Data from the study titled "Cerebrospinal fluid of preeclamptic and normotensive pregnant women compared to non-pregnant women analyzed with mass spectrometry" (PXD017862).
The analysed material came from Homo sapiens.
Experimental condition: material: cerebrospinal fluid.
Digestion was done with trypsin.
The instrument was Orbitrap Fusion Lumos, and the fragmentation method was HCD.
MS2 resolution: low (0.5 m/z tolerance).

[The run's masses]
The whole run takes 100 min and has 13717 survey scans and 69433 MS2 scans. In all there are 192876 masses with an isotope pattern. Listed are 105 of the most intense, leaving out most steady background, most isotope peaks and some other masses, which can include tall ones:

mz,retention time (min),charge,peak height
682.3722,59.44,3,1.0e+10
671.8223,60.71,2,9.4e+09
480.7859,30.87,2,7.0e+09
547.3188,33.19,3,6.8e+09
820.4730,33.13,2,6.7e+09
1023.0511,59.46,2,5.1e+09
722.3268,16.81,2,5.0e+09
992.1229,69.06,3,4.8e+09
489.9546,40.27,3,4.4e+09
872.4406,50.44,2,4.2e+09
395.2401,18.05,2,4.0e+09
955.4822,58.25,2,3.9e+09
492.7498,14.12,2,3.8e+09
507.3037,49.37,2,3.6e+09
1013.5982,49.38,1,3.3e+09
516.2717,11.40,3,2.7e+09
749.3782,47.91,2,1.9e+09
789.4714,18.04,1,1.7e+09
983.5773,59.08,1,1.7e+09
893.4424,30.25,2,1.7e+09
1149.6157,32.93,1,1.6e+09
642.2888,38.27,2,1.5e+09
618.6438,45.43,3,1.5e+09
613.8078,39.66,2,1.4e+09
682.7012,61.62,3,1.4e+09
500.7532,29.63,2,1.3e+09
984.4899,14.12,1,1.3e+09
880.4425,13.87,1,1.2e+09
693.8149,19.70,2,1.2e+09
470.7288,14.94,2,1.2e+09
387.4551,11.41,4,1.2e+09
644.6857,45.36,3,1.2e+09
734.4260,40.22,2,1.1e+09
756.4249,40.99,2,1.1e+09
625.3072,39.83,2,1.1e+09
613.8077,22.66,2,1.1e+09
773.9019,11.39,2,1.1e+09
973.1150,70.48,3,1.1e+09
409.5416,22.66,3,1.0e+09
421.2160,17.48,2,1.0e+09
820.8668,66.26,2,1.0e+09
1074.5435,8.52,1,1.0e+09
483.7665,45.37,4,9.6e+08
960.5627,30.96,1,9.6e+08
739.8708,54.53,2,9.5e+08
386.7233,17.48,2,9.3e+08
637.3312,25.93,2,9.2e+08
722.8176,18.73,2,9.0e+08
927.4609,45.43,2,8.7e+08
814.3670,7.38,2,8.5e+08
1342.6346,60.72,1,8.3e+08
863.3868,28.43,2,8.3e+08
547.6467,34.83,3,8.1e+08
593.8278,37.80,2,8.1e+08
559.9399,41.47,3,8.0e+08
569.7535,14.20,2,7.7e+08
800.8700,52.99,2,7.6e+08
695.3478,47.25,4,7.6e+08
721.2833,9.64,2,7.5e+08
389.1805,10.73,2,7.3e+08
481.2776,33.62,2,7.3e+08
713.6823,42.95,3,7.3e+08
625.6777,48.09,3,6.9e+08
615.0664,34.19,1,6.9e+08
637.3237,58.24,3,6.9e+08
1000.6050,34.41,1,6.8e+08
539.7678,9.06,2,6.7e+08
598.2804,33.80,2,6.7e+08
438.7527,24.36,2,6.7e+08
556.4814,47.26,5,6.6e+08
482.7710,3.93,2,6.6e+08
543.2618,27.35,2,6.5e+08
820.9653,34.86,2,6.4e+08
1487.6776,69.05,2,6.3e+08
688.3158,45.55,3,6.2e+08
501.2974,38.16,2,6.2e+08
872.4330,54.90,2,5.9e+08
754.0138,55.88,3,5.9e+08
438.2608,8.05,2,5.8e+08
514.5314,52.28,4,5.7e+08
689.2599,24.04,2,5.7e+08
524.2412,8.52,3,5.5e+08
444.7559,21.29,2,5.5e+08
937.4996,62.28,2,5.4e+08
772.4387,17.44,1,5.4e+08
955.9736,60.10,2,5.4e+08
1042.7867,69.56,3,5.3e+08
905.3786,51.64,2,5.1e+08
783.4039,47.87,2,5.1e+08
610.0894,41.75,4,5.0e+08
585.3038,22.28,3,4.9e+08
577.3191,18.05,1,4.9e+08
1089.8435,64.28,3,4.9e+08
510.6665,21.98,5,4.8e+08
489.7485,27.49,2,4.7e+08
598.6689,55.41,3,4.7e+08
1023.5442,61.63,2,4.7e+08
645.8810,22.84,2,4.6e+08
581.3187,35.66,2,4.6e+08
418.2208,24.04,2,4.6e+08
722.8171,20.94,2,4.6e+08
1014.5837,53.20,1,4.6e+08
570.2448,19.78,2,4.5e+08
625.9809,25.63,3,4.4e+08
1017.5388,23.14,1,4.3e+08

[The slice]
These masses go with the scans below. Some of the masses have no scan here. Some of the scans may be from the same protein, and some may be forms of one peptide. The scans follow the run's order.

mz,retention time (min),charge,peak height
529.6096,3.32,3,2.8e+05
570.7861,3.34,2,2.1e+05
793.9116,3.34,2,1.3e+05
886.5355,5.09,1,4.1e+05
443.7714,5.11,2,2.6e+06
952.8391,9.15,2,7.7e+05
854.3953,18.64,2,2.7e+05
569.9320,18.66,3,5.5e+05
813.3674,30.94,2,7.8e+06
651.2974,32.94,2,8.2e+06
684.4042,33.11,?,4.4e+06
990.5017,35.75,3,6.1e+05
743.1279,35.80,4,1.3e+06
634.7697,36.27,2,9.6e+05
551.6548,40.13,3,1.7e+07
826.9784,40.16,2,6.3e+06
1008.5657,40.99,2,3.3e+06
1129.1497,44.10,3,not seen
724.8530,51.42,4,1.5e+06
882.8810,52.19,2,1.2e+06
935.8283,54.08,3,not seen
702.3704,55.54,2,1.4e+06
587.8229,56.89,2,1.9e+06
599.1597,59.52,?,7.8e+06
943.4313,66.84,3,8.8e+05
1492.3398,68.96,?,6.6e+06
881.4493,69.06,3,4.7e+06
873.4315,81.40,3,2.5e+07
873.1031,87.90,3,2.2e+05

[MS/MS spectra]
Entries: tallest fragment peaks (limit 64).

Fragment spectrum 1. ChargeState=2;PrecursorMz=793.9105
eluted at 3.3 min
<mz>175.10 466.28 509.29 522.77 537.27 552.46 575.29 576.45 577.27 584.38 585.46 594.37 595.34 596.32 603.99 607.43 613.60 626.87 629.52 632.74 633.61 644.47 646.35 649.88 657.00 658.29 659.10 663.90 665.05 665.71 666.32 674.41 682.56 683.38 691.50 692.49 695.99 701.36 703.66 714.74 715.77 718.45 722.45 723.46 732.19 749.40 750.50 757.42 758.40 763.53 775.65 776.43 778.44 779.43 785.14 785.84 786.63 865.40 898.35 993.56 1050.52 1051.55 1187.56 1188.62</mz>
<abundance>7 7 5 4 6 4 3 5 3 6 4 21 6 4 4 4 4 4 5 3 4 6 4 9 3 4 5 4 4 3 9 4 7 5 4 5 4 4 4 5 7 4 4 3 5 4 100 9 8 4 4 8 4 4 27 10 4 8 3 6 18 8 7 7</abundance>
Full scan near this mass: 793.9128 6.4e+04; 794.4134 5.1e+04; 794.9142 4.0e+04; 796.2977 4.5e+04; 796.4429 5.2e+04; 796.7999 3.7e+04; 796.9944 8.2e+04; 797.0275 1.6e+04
Interpretation: ASLQHGQAAEKGPHR - high
Protein: Golgi-associated kinase 1B (GASK1B, Q6UWH4)
What each peak is: 175.10 -> y1; 466.28 -> y4; 509.29 -> a5; 537.27 -> b5; 594.37 -> y5 or b6; 722.45 -> b7; 776.43 -> y7-H2O or b8-NH3; 785.14 -> p-H2O++; 785.84 -> p-NH3++; 865.40 -> y8; 1050.52 -> y10; 1051.55 -> y10 isotope; 1187.56 -> y11

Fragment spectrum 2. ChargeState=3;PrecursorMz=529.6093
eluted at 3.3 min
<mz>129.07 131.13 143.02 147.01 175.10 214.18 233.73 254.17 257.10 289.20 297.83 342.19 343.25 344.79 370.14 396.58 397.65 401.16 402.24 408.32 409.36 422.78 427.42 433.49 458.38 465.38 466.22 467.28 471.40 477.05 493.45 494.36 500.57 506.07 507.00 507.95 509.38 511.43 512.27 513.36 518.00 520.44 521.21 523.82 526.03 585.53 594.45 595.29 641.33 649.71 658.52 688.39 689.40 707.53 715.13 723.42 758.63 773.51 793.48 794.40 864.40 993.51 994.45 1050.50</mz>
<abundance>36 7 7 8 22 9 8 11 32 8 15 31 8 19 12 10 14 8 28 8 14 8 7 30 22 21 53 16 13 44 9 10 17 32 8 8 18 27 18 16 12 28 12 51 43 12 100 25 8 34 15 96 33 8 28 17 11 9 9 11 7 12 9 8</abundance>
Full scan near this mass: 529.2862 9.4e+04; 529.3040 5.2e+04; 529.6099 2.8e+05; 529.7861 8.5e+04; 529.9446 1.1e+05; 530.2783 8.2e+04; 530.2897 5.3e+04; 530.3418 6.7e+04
The same neutral mass as scan 1, in a different charge state and at about the same time. Recurring here: that scan's y1, y4 and y10.
Interpretation: ASLQHGQAAEKGPHR - high
Protein: Golgi-associated kinase 1B (GASK1B, Q6UWH4)
What each peak is: 131.13 -> a2; 175.10 -> y1; 233.73 -> y4++; 254.17 -> b3-H2O; 297.83 -> b6++ or y5++; 397.65 -> y7++ or b8++; 409.36 -> y3; 466.22 -> y4; 467.28 -> y4 isotope; 477.05 -> y13+++; 506.07 -> y14+++; 523.82 -> p-H2O+++; 526.03 -> y10++; 594.45 -> y5 or y11++; 658.52 -> y12++; 715.13 -> y13++; 723.42 -> y6; 758.63 -> y14++; 793.48 -> b8; 794.40 -> y7; 864.40 -> b9; 993.51 -> y9 or b10; 1050.50 -> y10

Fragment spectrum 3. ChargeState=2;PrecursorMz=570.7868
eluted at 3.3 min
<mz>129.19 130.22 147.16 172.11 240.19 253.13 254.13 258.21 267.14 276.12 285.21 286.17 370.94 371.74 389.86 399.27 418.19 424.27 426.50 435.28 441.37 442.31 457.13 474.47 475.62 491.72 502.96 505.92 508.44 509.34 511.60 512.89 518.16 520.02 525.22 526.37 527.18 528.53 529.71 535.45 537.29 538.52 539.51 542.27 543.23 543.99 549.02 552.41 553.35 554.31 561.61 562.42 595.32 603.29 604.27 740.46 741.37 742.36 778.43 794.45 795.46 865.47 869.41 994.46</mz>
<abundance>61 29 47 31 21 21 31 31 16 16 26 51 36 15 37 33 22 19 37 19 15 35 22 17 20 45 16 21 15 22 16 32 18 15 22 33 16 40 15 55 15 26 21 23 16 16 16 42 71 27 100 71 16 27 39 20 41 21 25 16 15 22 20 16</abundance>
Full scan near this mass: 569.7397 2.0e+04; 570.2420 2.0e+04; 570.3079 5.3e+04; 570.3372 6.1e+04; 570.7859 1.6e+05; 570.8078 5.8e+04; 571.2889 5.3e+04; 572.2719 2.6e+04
Relative to scan 2, this peptide measures about 446.25 Da lighter. Moved by the same mass, divided by the ion's charge: that scan's y10 to 604.27 (y6 here), y12++ to 435.28 (y8++ here), y13++ to 491.72 (y9++ here), y14++ to 535.45 (y10++ here).
Interpretation: ASLQHGQ(+0.98)AAEK - low; ASLQ(+0.98)HGQAAEK - very low
These differ only in where the modification sits.
Protein: Golgi-associated kinase 1B (GASK1B, Q6UWH4)
What each peak is for the leading candidate: 129.19 -> y1-H2O; 147.16 -> y1; 254.13 -> b3-H2O; 276.12 -> y2; 418.19 -> y4; 435.28 -> y8++; 491.72 -> y9++; 535.45 -> y10++; 537.29 -> b5; 561.61 -> p-H2O++; 604.27 -> y6; 741.37 -> y7; 742.36 -> y7 isotope; 794.45 -> b8; 865.47 -> b9; 869.41 -> y8; 994.46 -> b10

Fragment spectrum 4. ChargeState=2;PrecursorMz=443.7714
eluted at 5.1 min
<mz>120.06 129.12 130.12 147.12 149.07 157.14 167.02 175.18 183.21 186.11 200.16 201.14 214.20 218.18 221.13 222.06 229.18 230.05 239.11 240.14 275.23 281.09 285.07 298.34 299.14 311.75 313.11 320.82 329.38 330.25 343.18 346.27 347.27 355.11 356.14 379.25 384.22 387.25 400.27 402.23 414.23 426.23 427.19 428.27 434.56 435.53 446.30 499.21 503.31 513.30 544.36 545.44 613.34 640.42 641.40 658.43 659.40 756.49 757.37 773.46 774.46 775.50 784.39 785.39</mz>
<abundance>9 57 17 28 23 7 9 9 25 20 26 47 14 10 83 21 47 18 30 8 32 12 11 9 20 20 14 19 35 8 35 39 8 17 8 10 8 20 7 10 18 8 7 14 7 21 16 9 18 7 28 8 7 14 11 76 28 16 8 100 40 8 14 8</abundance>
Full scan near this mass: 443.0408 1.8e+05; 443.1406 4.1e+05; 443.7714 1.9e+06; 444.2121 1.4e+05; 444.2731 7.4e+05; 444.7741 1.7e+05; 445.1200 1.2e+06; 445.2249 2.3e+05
Interpretation: LDNVVAKK - high
Protein: Neuroendocrine protein 7B2 (SCG5, P05408)
What each peak is: 129.12 -> y1-H2O; 147.12 -> y1; 201.14 -> a2; 229.18 -> b2; 275.23 -> y2; 343.18 -> b3; 346.27 -> y3; 387.25 -> y7++; 428.27 -> y4-NH3; 513.30 -> a5; 544.36 -> y5; 545.44 -> y5 isotope; 658.43 -> y6; 659.40 -> y6 isotope; 773.46 -> y7; 774.46 -> y7 isotope

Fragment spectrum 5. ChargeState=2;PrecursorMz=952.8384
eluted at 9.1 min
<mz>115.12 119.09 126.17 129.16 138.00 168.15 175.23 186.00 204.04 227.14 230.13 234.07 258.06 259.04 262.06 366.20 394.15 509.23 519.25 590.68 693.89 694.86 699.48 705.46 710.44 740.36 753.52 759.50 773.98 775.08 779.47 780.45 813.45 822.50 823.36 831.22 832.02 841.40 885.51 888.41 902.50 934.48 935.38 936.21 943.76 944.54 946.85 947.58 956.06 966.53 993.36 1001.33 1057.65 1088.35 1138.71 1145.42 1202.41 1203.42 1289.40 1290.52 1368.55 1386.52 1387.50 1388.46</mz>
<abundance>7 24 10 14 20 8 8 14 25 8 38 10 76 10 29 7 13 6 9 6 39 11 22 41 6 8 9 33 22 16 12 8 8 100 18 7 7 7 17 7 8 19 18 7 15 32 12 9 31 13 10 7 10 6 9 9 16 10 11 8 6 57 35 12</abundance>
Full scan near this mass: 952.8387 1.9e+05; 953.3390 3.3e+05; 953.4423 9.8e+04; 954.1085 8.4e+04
Interpretation: TC(+57.02)PC(+57.02)PSGGSC(+57.02)TC(+57.02)ADSC(+57.02)K - high
Protein: Metallothionein-3 (MT3, P25713)
What each peak is: 129.16 -> y1-H2O; 234.07 -> a2; 262.06 -> b2; 394.15 -> y3; 509.23 -> y4; 519.25 -> b4; 693.89 -> y13++; 740.36 -> y6; 773.98 -> y14++; 813.45 -> y15-H2O++; 822.50 -> y15++; 841.40 -> y7; 902.50 -> y16++; 943.76 -> p-H2O++; 1001.33 -> y8; 1088.35 -> y9; 1145.42 -> y10; 1202.41 -> y11; 1203.42 -> y11 isotope; 1289.40 -> y12; 1290.52 -> y12 isotope; 1386.52 -> y13; 1387.50 -> y13 isotope

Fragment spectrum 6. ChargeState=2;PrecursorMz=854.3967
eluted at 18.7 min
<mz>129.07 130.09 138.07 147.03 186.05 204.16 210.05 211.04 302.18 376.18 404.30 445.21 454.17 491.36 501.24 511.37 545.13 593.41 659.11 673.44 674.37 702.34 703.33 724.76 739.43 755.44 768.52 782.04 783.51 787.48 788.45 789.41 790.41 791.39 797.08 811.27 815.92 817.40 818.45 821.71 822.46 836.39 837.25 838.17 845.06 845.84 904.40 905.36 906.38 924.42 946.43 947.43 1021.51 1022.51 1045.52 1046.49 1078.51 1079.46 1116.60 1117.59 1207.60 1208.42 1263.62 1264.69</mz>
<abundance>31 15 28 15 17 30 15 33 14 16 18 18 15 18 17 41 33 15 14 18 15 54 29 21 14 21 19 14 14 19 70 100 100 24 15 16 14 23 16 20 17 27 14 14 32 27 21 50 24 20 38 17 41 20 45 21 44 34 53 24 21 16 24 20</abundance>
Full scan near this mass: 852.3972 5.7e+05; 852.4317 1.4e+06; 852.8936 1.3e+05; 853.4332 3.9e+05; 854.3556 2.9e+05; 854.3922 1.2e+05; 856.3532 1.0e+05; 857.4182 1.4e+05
Interpretation: GDSGGAFAVQ(+0.98)DPNDKTK - fairly high
Protein: Complement C1s subcomponent (C1S, P09871)
What each peak is: 129.07 -> y1-H2O; 147.03 -> y1; 376.18 -> y3; 445.21 -> b6; 491.36 -> y4; 702.34 -> y6; 703.33 -> y6 isotope; 724.76 -> y14++; 768.52 -> y15++; 817.40 -> y7; 845.06 -> p-H2O++; 946.43 -> y8; 947.43 -> y8 isotope; 1045.52 -> y9; 1046.49 -> y9 isotope; 1116.60 -> y10; 1117.59 -> y10 isotope; 1263.62 -> y11; 1264.69 -> y11 isotope

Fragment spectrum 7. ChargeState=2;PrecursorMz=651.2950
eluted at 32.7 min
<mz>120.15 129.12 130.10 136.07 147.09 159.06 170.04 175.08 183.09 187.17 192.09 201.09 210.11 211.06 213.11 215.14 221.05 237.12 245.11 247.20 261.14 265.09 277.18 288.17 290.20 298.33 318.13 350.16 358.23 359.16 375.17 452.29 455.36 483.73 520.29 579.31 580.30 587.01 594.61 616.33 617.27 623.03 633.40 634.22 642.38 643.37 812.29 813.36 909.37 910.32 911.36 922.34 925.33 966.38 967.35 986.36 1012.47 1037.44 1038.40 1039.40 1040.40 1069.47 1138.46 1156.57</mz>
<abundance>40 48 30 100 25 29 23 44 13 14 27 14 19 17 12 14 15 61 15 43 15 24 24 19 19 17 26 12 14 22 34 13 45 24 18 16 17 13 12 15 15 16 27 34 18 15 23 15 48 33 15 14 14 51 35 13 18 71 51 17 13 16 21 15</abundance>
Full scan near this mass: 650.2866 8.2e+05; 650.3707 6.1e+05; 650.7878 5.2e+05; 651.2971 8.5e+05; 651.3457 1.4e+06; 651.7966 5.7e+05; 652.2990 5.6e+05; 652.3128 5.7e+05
Interpretation: YTAGPYECEIR - high
Protein: Pregnancy-specific beta-1-glycoprotein 1 (PSG1, P11464) (or a close relative)
What each peak is: 175.08 -> y1; 237.12 -> a2; 265.09 -> b2; 288.17 -> y2; 318.13 -> b3-H2O; 375.17 -> b4-H2O; 455.36 -> y7++; 483.73 -> y8++; 520.29 -> y4; 642.38 -> p-H2O++; 812.29 -> y6; 813.36 -> y6 isotope; 909.37 -> y7; 910.32 -> y7 isotope; 966.38 -> y8; 967.35 -> y8 isotope; 986.36 -> a9; 1037.44 -> y9; 1038.40 -> y9 isotope; 1138.46 -> y10

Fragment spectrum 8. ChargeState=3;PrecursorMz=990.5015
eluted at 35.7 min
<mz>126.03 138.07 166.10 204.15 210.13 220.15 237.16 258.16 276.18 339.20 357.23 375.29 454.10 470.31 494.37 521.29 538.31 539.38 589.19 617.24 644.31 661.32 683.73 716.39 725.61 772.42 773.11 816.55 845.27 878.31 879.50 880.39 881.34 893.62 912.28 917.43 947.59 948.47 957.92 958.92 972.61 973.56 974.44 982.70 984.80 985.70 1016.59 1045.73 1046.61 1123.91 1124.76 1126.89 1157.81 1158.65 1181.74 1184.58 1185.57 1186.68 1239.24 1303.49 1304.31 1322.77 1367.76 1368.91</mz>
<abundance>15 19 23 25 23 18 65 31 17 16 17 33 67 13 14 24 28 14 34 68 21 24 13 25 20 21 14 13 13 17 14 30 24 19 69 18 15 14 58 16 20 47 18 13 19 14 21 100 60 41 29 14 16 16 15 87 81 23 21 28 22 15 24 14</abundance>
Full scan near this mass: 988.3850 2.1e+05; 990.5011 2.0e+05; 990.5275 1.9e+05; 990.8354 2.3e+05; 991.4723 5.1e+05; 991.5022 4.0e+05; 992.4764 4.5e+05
Interpretation: VHKEDDGVPVICQVEHPAVTGNLQTQR - fairly high
Protein: Cell adhesion molecule 1 (CADM1, Q9BY67)
What each peak is: 237.16 -> b2; 494.37 -> b4; 661.32 -> y12++; 816.55 -> y7; 880.39 -> b8; 893.62 -> b16++; 917.43 -> y8; 947.59 -> y17++; 957.92 -> y26+++; 984.80 -> p-H2O+++; 1016.59 -> y9; 1045.73 -> y19++; 1123.91 -> y21++; 1184.58 -> y11; 1185.57 -> y11 isotope

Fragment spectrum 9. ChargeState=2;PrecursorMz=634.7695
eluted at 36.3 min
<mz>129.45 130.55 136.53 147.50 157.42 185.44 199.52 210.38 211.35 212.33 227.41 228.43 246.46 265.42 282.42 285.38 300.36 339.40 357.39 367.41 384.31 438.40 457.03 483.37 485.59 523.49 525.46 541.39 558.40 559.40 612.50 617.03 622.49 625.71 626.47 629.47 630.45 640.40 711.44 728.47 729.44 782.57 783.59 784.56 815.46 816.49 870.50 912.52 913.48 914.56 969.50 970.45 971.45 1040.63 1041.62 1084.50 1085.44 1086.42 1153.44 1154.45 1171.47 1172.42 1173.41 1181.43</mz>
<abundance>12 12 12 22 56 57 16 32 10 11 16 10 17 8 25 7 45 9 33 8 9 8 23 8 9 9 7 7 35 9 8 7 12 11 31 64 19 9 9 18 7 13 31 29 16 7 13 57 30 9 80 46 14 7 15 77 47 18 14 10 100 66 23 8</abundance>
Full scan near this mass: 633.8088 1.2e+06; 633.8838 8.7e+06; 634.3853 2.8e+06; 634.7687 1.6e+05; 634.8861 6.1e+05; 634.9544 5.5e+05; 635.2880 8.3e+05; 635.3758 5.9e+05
Interpretation: IDAGGNTN(+0.98)AM(+15.99)C(+57.02)K - low; IDAGGN(+0.98)TNAM(+15.99)C(+57.02)K - very low
These differ only in where the modification sits.
Protein: Armadillo repeat-containing X-linked protein 4 (ARMCX4, Q5H9R4)
What each peak is for the leading candidate: 282.42 -> b3-H2O; 300.36 -> b3; 339.40 -> b4-H2O; 357.39 -> b4; 457.03 -> y8++; 485.59 -> y9++; 525.46 -> y4; 612.50 -> b7-NH3; 622.49 -> y5-H2O; 629.47 -> b7; 630.45 -> b7 isotope; 640.40 -> y5; 815.46 -> b9; 816.49 -> b9 isotope; 912.52 -> y8; 913.48 -> y8 isotope; 969.50 -> y9; 970.45 -> y9 isotope; 1040.63 -> y10

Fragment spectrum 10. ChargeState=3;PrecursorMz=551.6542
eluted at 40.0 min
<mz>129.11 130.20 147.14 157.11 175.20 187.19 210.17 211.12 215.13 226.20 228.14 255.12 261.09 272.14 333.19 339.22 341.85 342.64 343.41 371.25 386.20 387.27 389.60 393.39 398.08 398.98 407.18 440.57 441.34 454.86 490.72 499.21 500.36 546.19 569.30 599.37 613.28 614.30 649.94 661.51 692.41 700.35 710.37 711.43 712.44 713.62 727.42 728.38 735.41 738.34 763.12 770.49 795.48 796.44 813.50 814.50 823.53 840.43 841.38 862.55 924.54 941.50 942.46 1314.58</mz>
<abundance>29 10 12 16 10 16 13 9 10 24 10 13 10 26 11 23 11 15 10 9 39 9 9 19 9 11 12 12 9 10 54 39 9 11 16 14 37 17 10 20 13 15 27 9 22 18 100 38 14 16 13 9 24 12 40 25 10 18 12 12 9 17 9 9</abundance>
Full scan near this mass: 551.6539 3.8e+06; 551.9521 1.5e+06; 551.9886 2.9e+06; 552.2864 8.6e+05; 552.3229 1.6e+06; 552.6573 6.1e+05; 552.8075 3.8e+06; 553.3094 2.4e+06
Interpretation: LPKPYITINNLNPR - high
Protein: Pregnancy-specific beta-1-glycoprotein 1 (PSG1, P11464) (or a close relative)
What each peak is: 157.11 -> y1-H2O; 175.20 -> y1; 255.12 -> y2-NH3; 272.14 -> y2; 339.22 -> b3; 386.20 -> y3; 387.27 -> y3 isotope; 407.18 -> b7++; 454.86 -> b8-H2O++; 499.21 -> y4; 500.36 -> y4 isotope; 599.37 -> b5; 613.28 -> y5; 614.30 -> y5 isotope; 710.37 -> y6-NH3; 711.43 -> y6-NH3 isotope; 712.44 -> b6; 727.42 -> y6; 728.38 -> y6 isotope; 770.49 -> y13++; 795.48 -> b7-H2O; 796.44 -> b7-H2O isotope; 813.50 -> b7; 814.50 -> b7 isotope; 840.43 -> y7; 841.38 -> y7 isotope; 941.50 -> y8; 942.46 -> y8 isotope; 1314.58 -> y11

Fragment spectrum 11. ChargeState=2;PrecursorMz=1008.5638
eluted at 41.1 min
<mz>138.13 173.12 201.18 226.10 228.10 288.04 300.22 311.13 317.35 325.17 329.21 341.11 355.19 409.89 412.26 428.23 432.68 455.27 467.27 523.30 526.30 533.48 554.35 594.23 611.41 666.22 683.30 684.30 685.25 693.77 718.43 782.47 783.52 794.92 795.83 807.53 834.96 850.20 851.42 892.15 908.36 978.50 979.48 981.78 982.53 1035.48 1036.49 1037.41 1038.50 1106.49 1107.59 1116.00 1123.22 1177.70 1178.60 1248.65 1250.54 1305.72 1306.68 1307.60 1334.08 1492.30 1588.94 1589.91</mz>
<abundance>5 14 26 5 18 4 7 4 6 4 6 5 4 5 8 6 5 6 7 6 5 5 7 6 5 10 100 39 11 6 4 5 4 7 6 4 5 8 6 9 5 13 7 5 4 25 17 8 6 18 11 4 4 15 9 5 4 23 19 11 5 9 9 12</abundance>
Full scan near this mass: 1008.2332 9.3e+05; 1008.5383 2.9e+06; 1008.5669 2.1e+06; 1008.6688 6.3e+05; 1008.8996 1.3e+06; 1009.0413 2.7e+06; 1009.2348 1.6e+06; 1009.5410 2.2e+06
Interpretation: LGIAGITGARGLAGPPGMPGPR - very low
Protein: Collagen alpha-1(III) chain (COL3A1, P02461), if the peptide is right
What each peak is: 311.13 -> y3-H2O; 329.21 -> y3; 355.19 -> b4; 412.26 -> b5; 683.30 -> b8; 684.30 -> b8 isotope; 1106.49 -> y12; 1107.59 -> y12 isotope; 1305.72 -> b15; 1306.68 -> b15 isotope

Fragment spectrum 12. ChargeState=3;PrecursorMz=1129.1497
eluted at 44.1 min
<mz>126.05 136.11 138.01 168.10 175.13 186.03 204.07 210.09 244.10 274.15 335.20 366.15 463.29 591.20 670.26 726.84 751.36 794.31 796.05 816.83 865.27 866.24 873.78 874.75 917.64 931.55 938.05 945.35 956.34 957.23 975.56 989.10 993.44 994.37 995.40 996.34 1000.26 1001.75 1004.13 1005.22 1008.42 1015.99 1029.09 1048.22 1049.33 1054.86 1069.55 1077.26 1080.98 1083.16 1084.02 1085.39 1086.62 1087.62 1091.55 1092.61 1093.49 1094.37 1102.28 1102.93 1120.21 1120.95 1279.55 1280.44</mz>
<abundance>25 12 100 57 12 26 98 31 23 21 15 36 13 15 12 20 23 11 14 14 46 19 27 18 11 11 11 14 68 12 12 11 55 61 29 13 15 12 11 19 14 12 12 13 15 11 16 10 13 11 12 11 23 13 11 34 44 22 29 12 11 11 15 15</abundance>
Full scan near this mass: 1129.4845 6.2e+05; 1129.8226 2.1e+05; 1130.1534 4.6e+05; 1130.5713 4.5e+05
Interpretation: LSSQC(+57.02)LHQN(+0.98)GETLYNSGDTWVQ(+0.98)NC(+57.02)QQC(+57.02)R - medium; LSSQC(+57.02)LHQN(+0.98)GETLYNSGDTWVQN(+0.98)C(+57.02)QQC(+57.02)R - very low; LSSQC(+57.02)LHQ(+0.98)NGETLYNSGDTWVQ(+0.98)NC(+57.02)QQC(+57.02)R - very low
These differ only in where the modification sits.
Protein: Protein kinase C-binding protein NELL2 (NELL2, Q99435)
What each peak is for the leading candidate: 136.11 -> imm. Y; 168.10 -> y2++; 175.13 -> y1; 335.20 -> y2; 463.29 -> y3; 591.20 -> y4; 751.36 -> y5; 816.83 -> b14++; 865.27 -> y6; 866.24 -> y6 isotope; 873.78 -> b15++; 917.64 -> b16++; 994.37 -> y7; 995.40 -> y7 isotope; 1069.55 -> b9; 1093.49 -> y8; 1094.37 -> y8 isotope; 1279.55 -> y9; 1280.44 -> y21++

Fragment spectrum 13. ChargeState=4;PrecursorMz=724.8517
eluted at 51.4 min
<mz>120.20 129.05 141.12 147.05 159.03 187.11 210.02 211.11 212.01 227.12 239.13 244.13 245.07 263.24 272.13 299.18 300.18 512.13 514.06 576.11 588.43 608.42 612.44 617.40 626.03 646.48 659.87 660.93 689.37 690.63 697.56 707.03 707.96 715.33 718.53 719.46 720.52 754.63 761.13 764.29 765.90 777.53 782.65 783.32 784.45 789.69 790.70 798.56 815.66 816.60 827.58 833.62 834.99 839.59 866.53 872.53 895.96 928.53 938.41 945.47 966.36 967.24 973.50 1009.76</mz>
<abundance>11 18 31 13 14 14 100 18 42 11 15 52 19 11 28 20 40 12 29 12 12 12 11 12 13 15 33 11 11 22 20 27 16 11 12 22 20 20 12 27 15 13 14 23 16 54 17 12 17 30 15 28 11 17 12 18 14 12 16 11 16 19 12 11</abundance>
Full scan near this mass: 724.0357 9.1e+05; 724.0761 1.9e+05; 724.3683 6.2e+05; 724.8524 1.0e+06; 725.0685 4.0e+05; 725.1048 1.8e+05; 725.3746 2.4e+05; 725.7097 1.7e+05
Interpretation: LWVMPNHQVLLGPEEDQDHIYHPQ via the M+1 peak - fairly high
Protein: Proline-rich acidic protein 1 (PRAP1, Q96NZ9)
What each peak is: 129.05 -> y1-H2O; 147.05 -> y1; 159.03 -> imm. W; 227.12 -> y2-NH3; 244.13 -> y2; 272.13 -> a2; 300.18 -> b2; 754.63 -> y12++; 789.69 -> y20+++; 839.59 -> y14++; 872.53 -> b15++; 895.96 -> y15++; 945.47 -> y16++; 1009.76 -> y17++

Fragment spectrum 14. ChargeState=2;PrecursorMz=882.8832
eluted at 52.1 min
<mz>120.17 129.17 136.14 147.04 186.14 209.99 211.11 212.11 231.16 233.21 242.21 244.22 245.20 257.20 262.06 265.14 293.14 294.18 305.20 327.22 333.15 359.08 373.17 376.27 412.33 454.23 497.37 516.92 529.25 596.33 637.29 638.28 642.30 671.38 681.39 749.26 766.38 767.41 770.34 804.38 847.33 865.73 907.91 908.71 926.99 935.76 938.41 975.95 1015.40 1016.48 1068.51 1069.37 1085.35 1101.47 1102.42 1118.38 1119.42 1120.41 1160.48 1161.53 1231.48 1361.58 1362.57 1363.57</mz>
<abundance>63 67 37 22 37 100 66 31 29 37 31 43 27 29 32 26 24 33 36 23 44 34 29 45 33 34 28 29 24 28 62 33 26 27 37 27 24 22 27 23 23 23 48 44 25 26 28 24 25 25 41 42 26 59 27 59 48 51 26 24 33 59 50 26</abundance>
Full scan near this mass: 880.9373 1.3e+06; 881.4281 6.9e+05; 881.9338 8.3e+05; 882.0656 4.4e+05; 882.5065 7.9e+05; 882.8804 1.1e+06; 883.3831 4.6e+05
Interpretation: AGGFAPYYGDEPMDFK - high
Protein: Collagen alpha-1(III) chain (COL3A1, P02461)
What each peak is: 120.17 -> imm. F; 129.17 -> b2; 136.14 -> imm. Y; 147.04 -> y1; 186.14 -> b3; 294.18 -> y2; 305.20 -> a4; 333.15 -> b4; 637.29 -> y5; 638.28 -> y5 isotope; 681.39 -> y11++; 749.26 -> y6-NH3; 766.38 -> y6; 847.33 -> y15++; 938.41 -> y8; 1101.47 -> y9; 1102.42 -> y9 isotope; 1361.58 -> y11; 1362.57 -> y11 isotope

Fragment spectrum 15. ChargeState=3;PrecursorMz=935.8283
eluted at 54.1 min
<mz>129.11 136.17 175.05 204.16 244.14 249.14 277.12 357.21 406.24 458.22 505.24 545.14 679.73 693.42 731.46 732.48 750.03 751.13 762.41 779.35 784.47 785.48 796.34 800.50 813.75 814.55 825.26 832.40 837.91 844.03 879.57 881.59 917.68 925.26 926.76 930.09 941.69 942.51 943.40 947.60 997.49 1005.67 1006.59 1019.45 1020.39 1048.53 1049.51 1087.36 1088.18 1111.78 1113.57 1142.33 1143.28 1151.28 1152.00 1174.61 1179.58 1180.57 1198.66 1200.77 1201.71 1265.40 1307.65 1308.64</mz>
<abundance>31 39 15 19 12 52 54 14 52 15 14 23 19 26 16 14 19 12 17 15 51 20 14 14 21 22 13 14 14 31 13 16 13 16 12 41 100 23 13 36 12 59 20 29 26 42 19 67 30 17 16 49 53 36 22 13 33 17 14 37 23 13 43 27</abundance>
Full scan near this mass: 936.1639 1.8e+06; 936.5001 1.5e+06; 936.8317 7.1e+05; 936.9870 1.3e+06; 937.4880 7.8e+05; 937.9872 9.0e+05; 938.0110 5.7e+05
Interpretation: YLEVQYKPQVHIQMTYPLQGLTR - high
Protein: Cell adhesion molecule 1 (CADM1, Q9BY67)
What each peak is: 136.17 -> imm. Y; 175.05 -> y1; 249.14 -> a2; 277.12 -> b2; 406.24 -> b3; 505.24 -> b4; 693.42 -> b11++; 750.03 -> b12++; 779.35 -> y13++ or b6-NH3; 784.47 -> y7; 785.48 -> y7 isotope; 796.34 -> b6; 844.03 -> y21+++ or b21+++; 879.57 -> b14++; 881.59 -> y22+++; 941.69 -> y16++; 947.60 -> y8; 1005.67 -> y17++; 1048.53 -> y9; 1049.51 -> y9 isotope; 1087.36 -> y18++; 1151.28 -> y19++; 1179.58 -> y10; 1200.77 -> y20++; 1265.40 -> y21++ or b21++; 1307.65 -> y11; 1308.64 -> y11 isotope

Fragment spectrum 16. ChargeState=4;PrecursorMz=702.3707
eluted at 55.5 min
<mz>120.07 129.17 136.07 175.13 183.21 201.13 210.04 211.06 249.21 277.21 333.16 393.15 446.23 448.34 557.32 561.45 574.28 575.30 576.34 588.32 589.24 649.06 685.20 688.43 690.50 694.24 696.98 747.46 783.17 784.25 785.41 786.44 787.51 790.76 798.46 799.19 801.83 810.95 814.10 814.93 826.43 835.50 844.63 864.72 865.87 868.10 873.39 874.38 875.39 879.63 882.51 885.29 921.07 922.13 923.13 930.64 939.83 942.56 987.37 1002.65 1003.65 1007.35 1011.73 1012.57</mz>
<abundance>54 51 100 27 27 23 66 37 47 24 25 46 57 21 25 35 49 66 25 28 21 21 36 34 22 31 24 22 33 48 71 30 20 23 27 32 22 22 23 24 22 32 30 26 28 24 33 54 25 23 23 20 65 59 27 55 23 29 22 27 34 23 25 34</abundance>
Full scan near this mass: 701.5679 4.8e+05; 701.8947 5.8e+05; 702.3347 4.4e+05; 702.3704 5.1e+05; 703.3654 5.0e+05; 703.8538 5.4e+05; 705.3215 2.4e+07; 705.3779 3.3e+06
Against scan 15, this peptide measures about 0.99 Da heavier. Shared peaks include that scan's b2, b14++ and y1.
Interpretation: YLEVQYKPQVHIQMTYPLQ(+0.98)GLTR - medium; YLEVQYKPQVHIQ(+0.98)MTYPLQGLTR - very low
These differ only in where the modification sits.
Protein: Cell adhesion molecule 1 (CADM1, Q9BY67), if the peptide is right
What each peak is for the leading candidate: 136.07 -> imm. Y; 175.13 -> y1; 249.21 -> a2; 277.21 -> b2; 446.23 -> y4; 557.32 -> y5-H2O; 575.30 -> y5; 576.34 -> y5 isotope; 688.43 -> y6; 785.41 -> y7; 786.44 -> y7 isotope; 814.10 -> b13++; 879.63 -> b14++; 1002.65 -> b16-H2O++; 1011.73 -> b16++

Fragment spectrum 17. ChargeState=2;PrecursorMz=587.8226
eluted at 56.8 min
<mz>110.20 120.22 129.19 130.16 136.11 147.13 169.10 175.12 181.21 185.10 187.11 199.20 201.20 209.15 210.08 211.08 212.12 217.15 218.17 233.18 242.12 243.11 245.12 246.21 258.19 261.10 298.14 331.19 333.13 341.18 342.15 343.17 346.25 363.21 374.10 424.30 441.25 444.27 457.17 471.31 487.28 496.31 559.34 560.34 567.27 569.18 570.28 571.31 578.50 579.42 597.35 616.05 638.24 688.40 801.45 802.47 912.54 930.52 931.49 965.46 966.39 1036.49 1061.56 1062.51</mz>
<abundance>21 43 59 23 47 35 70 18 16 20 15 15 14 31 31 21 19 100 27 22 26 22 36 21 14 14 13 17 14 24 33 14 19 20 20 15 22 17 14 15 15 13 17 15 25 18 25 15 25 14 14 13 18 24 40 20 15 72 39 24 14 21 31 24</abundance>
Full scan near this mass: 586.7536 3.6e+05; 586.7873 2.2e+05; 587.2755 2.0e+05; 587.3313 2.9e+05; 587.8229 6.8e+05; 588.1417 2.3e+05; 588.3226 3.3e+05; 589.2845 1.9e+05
Interpretation: IMELQ(+0.98)DILAK - high
Protein: Protein kinase C-binding protein NELL2 (NELL2, Q99435)
What each peak is: 129.19 -> y1-H2O; 147.13 -> y1; 217.15 -> a2; 218.17 -> y2; 245.12 -> b2; 331.19 -> y3; 346.25 -> a3; 374.10 -> b3; 444.27 -> y4; 487.28 -> b4; 559.34 -> y5; 688.40 -> y6; 801.45 -> y7; 802.47 -> y7 isotope; 912.54 -> y8-H2O; 930.52 -> y8; 931.49 -> y8 isotope; 1061.56 -> y9; 1062.51 -> y9 isotope

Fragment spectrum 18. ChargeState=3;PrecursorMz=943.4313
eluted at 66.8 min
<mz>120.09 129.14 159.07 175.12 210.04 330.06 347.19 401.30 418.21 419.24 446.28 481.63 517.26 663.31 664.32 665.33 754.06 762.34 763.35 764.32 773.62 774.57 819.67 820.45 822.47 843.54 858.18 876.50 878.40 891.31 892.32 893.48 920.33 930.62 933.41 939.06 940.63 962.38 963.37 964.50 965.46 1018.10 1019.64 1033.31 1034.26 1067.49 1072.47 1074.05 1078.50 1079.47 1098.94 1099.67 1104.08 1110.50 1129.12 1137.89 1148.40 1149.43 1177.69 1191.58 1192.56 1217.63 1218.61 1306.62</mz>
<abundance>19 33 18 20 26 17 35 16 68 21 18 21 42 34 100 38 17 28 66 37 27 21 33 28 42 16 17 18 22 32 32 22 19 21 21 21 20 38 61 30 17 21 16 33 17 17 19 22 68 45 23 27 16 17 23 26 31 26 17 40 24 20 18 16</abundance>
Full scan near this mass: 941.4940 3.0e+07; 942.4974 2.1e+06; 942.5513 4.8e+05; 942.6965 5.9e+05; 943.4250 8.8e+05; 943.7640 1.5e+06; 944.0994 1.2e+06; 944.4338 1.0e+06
Interpretation: REDFDVEAADSAGNC(+57.02)LDSLVFVAGDR - high
Protein: Complement C1s subcomponent (C1S, P09871)
What each peak is: 120.09 -> imm. F; 129.14 -> a1; 175.12 -> y1; 330.06 -> y3-NH3; 347.19 -> y3; 418.21 -> y4; 419.24 -> y4 isotope; 446.28 -> b7++; 481.63 -> b8++; 517.26 -> y5; 663.31 -> b5; 664.32 -> y6; 665.33 -> y6 isotope; 762.34 -> b6; 763.35 -> y7; 764.32 -> y7 isotope; 819.67 -> b15++; 876.50 -> y8; 891.31 -> b7; 933.41 -> b17++; 962.38 -> b8; 963.37 -> y9; 964.50 -> y9 isotope; 1033.31 -> b19++ or b9; 1074.05 -> b20-H2O++; 1078.50 -> y10; 1079.47 -> y10 isotope; 1148.40 -> b10; 1149.43 -> b10 isotope; 1191.58 -> y11; 1192.56 -> y11 isotope; 1306.62 -> b12

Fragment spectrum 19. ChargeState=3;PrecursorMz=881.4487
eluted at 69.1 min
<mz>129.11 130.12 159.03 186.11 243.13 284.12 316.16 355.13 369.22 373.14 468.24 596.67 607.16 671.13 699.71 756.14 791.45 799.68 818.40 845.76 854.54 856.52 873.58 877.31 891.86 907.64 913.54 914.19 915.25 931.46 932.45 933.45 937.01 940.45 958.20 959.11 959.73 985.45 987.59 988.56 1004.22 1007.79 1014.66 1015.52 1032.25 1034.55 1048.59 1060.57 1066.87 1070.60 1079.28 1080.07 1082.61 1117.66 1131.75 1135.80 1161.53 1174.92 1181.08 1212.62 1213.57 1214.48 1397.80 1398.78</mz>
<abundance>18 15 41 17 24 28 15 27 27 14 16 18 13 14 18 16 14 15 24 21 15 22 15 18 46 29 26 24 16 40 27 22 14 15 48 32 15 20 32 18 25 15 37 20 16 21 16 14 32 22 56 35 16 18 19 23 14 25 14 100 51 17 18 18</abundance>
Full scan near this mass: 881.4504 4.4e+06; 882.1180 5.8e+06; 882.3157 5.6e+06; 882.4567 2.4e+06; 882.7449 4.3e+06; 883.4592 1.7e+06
Interpretation: EGDALELTCEAIGKPQPVMVTWVR - high
Protein: Cell adhesion molecule 1 (CADM1, Q9BY67)
What each peak is: 159.03 -> imm. W; 284.12 -> b3-H2O; 355.13 -> b4-H2O; 373.14 -> b4; 468.24 -> b5-H2O; 699.71 -> y12++; 756.14 -> y13++; 791.45 -> y6; 873.58 -> y7-NH3; 877.31 -> b17++; 907.64 -> y16++; 958.20 -> y17++; 987.59 -> y8; 988.56 -> y8 isotope; 1014.66 -> y18++; 1079.28 -> y19++; 1135.80 -> y20++; 1212.62 -> y10; 1213.57 -> y10 isotope; 1397.80 -> y12; 1398.78 -> y12 isotope

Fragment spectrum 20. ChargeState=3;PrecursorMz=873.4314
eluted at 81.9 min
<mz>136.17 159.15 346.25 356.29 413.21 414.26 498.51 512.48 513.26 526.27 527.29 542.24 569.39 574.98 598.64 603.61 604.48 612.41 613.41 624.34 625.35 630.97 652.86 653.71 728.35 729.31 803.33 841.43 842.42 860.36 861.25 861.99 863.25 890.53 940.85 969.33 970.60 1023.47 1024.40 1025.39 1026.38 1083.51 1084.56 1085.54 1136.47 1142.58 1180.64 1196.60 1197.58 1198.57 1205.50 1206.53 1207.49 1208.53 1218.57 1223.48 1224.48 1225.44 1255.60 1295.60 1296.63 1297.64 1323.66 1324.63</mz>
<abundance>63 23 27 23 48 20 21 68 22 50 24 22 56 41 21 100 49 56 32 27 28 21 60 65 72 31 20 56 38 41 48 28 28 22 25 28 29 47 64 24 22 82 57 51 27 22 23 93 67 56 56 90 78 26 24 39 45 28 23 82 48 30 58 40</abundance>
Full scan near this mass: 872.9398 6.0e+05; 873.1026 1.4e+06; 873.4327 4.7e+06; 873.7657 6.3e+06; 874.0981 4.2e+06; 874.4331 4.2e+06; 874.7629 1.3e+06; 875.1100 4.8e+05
Interpretation: GKVEQPQEEDGITSDPGLLSYIDK - low; LWGRVVERVEAGGGVGPFQ(+0.98)AC(+57.02)GC(+57.02)R - very low; LWGRVVER(+0.98)VEAGGGVGPFQAC(+57.02)GC(+57.02)R - very low
What each peak is for the leading candidate: 136.17 -> imm. Y; 542.24 -> b5; 625.35 -> y5; 861.99 -> y16++; 890.53 -> y8-H2O; 940.85 -> b18++; 1180.64 -> b11-NH3

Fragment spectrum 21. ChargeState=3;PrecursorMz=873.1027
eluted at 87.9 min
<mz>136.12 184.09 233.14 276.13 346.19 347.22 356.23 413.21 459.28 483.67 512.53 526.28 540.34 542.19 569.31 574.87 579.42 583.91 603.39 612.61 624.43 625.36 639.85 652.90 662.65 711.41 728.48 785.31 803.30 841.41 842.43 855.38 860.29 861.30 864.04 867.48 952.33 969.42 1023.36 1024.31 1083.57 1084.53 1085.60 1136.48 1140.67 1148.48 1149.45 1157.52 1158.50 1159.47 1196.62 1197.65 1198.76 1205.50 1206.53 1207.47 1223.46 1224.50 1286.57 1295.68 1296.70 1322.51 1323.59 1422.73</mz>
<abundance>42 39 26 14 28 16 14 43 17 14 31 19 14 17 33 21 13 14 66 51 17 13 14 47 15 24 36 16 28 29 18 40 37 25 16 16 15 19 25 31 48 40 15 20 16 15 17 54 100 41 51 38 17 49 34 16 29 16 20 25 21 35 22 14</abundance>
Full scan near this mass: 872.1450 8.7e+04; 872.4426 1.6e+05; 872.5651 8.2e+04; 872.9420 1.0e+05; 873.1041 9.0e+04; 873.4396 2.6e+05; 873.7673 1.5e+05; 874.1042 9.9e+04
Interpretation: LWGRVVERVEAGGGVGPFQAC(+57.02)GC(+57.02)R - low
Protein: NAD-dependent protein deacetylase sirtuin-3, mitochondrial (SIRT3, Q9NTG7), if the peptide is right
What each peak is: 356.23 -> b6++; 612.61 -> b5 or b10++; 711.41 -> b6; 860.29 -> b17++; 867.48 -> p-H2O+++; 1295.68 -> b11; 1296.70 -> b11 isotope; 1322.51 -> y13; 1323.59 -> y13 isotope

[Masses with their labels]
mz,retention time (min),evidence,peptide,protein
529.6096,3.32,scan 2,ASLQHGQAAEKGPHR,GASK1B
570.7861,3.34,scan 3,ASLQHGQ(+0.98)AAEK (site uncertain),GASK1B
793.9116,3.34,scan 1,ASLQHGQAAEKGPHR,GASK1B
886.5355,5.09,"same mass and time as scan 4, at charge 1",LDNVVAKK,SCG5
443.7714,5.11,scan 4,LDNVVAKK,SCG5
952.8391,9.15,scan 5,TC(+57.02)PC(+57.02)PSGGSC(+57.02)TC(+57.02)ADSC(+57.02)K,MT3
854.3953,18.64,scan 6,GDSGGAFAVQ(+0.98)DPNDKTK,C1S
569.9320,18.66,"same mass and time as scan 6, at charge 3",GDSGGAFAVQ(+0.98)DPNDKTK,C1S
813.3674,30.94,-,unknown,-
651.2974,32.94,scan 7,YTAGPYECEIR,PSG1 (or a close relative)
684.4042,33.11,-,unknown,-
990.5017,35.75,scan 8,VHKEDDGVPVICQVEHPAVTGNLQTQR,CADM1
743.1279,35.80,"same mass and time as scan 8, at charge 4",VHKEDDGVPVICQVEHPAVTGNLQTQR,CADM1
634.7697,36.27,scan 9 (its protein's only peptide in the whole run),IDAGGNTN(+0.98)AM(+15.99)C(+57.02)K (site uncertain),ARMCX4 (rests on one peptide)
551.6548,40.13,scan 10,LPKPYITINNLNPR,PSG1 (or a close relative)
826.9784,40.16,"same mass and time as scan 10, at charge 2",LPKPYITINNLNPR,PSG1 (or a close relative)
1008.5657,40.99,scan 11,LGIAGITGARGLAGPPGMPGPR (only a guess),"COL3A1, if the peptide is right"
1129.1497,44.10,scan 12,LSSQC(+57.02)LHQN(+0.98)GETLYNSGDTWVQ(+0.98)NC(+57.02)QQC(+57.02)R (site uncertain),NELL2
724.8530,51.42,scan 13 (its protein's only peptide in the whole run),LWVMPNHQVLLGPEEDQDHIYHPQ via the M+1 peak,PRAP1 (rests on one peptide)
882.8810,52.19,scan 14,AGGFAPYYGDEPMDFK,COL3A1
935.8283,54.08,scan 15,YLEVQYKPQVHIQMTYPLQGLTR,CADM1
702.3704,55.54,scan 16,YLEVQYKPQVHIQMTYPLQ(+0.98)GLTR (uncertain),"CADM1, if the peptide is right"
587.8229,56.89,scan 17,IMELQ(+0.98)DILAK,NELL2
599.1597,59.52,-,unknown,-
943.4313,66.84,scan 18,REDFDVEAADSAGNC(+57.02)LDSLVFVAGDR,C1S
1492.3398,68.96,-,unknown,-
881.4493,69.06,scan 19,EGDALELTCEAIGKPQPVMVTWVR,CADM1
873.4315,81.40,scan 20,GKVEQPQEEDGITSDPGLLSYIDK (only a guess),-
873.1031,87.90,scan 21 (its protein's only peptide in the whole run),LWGRVVERVEAGGGVGPFQAC(+57.02)GC(+57.02)R (only a guess),"SIRT3, if the peptide is right (rests on one peptide)"

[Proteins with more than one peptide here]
- Scans 1, 2 and 3: 2 peptides of Golgi-associated kinase 1B (GASK1B, Q6UWH4). These scans cover residues 58-72 of its 519 residues.
- Scans 6 and 18: 2 peptides of Complement C1s subcomponent (C1S, P09871). These scans cover residues 220-245 and 630-646 of its 688 residues.
- Scans 7 and 10: 2 peptides of Pregnancy-specific beta-1-glycoprotein 1 (PSG1, P11464). These scans cover residues 210-220 and 239-252 of its 419 residues. Each could also come from a close relative.
- Scans 8, 15 and 19: 3 peptides of Cell adhesion molecule 1 (CADM1, Q9BY67). These scans cover residues 209-282 of its 442 residues. Scan 16 may belong here too.
- Scans 12 and 17: 2 peptides of Protein kinase C-binding protein NELL2 (NELL2, Q99435). These scans cover residues 241-250 and 696-723 of its 816 residues.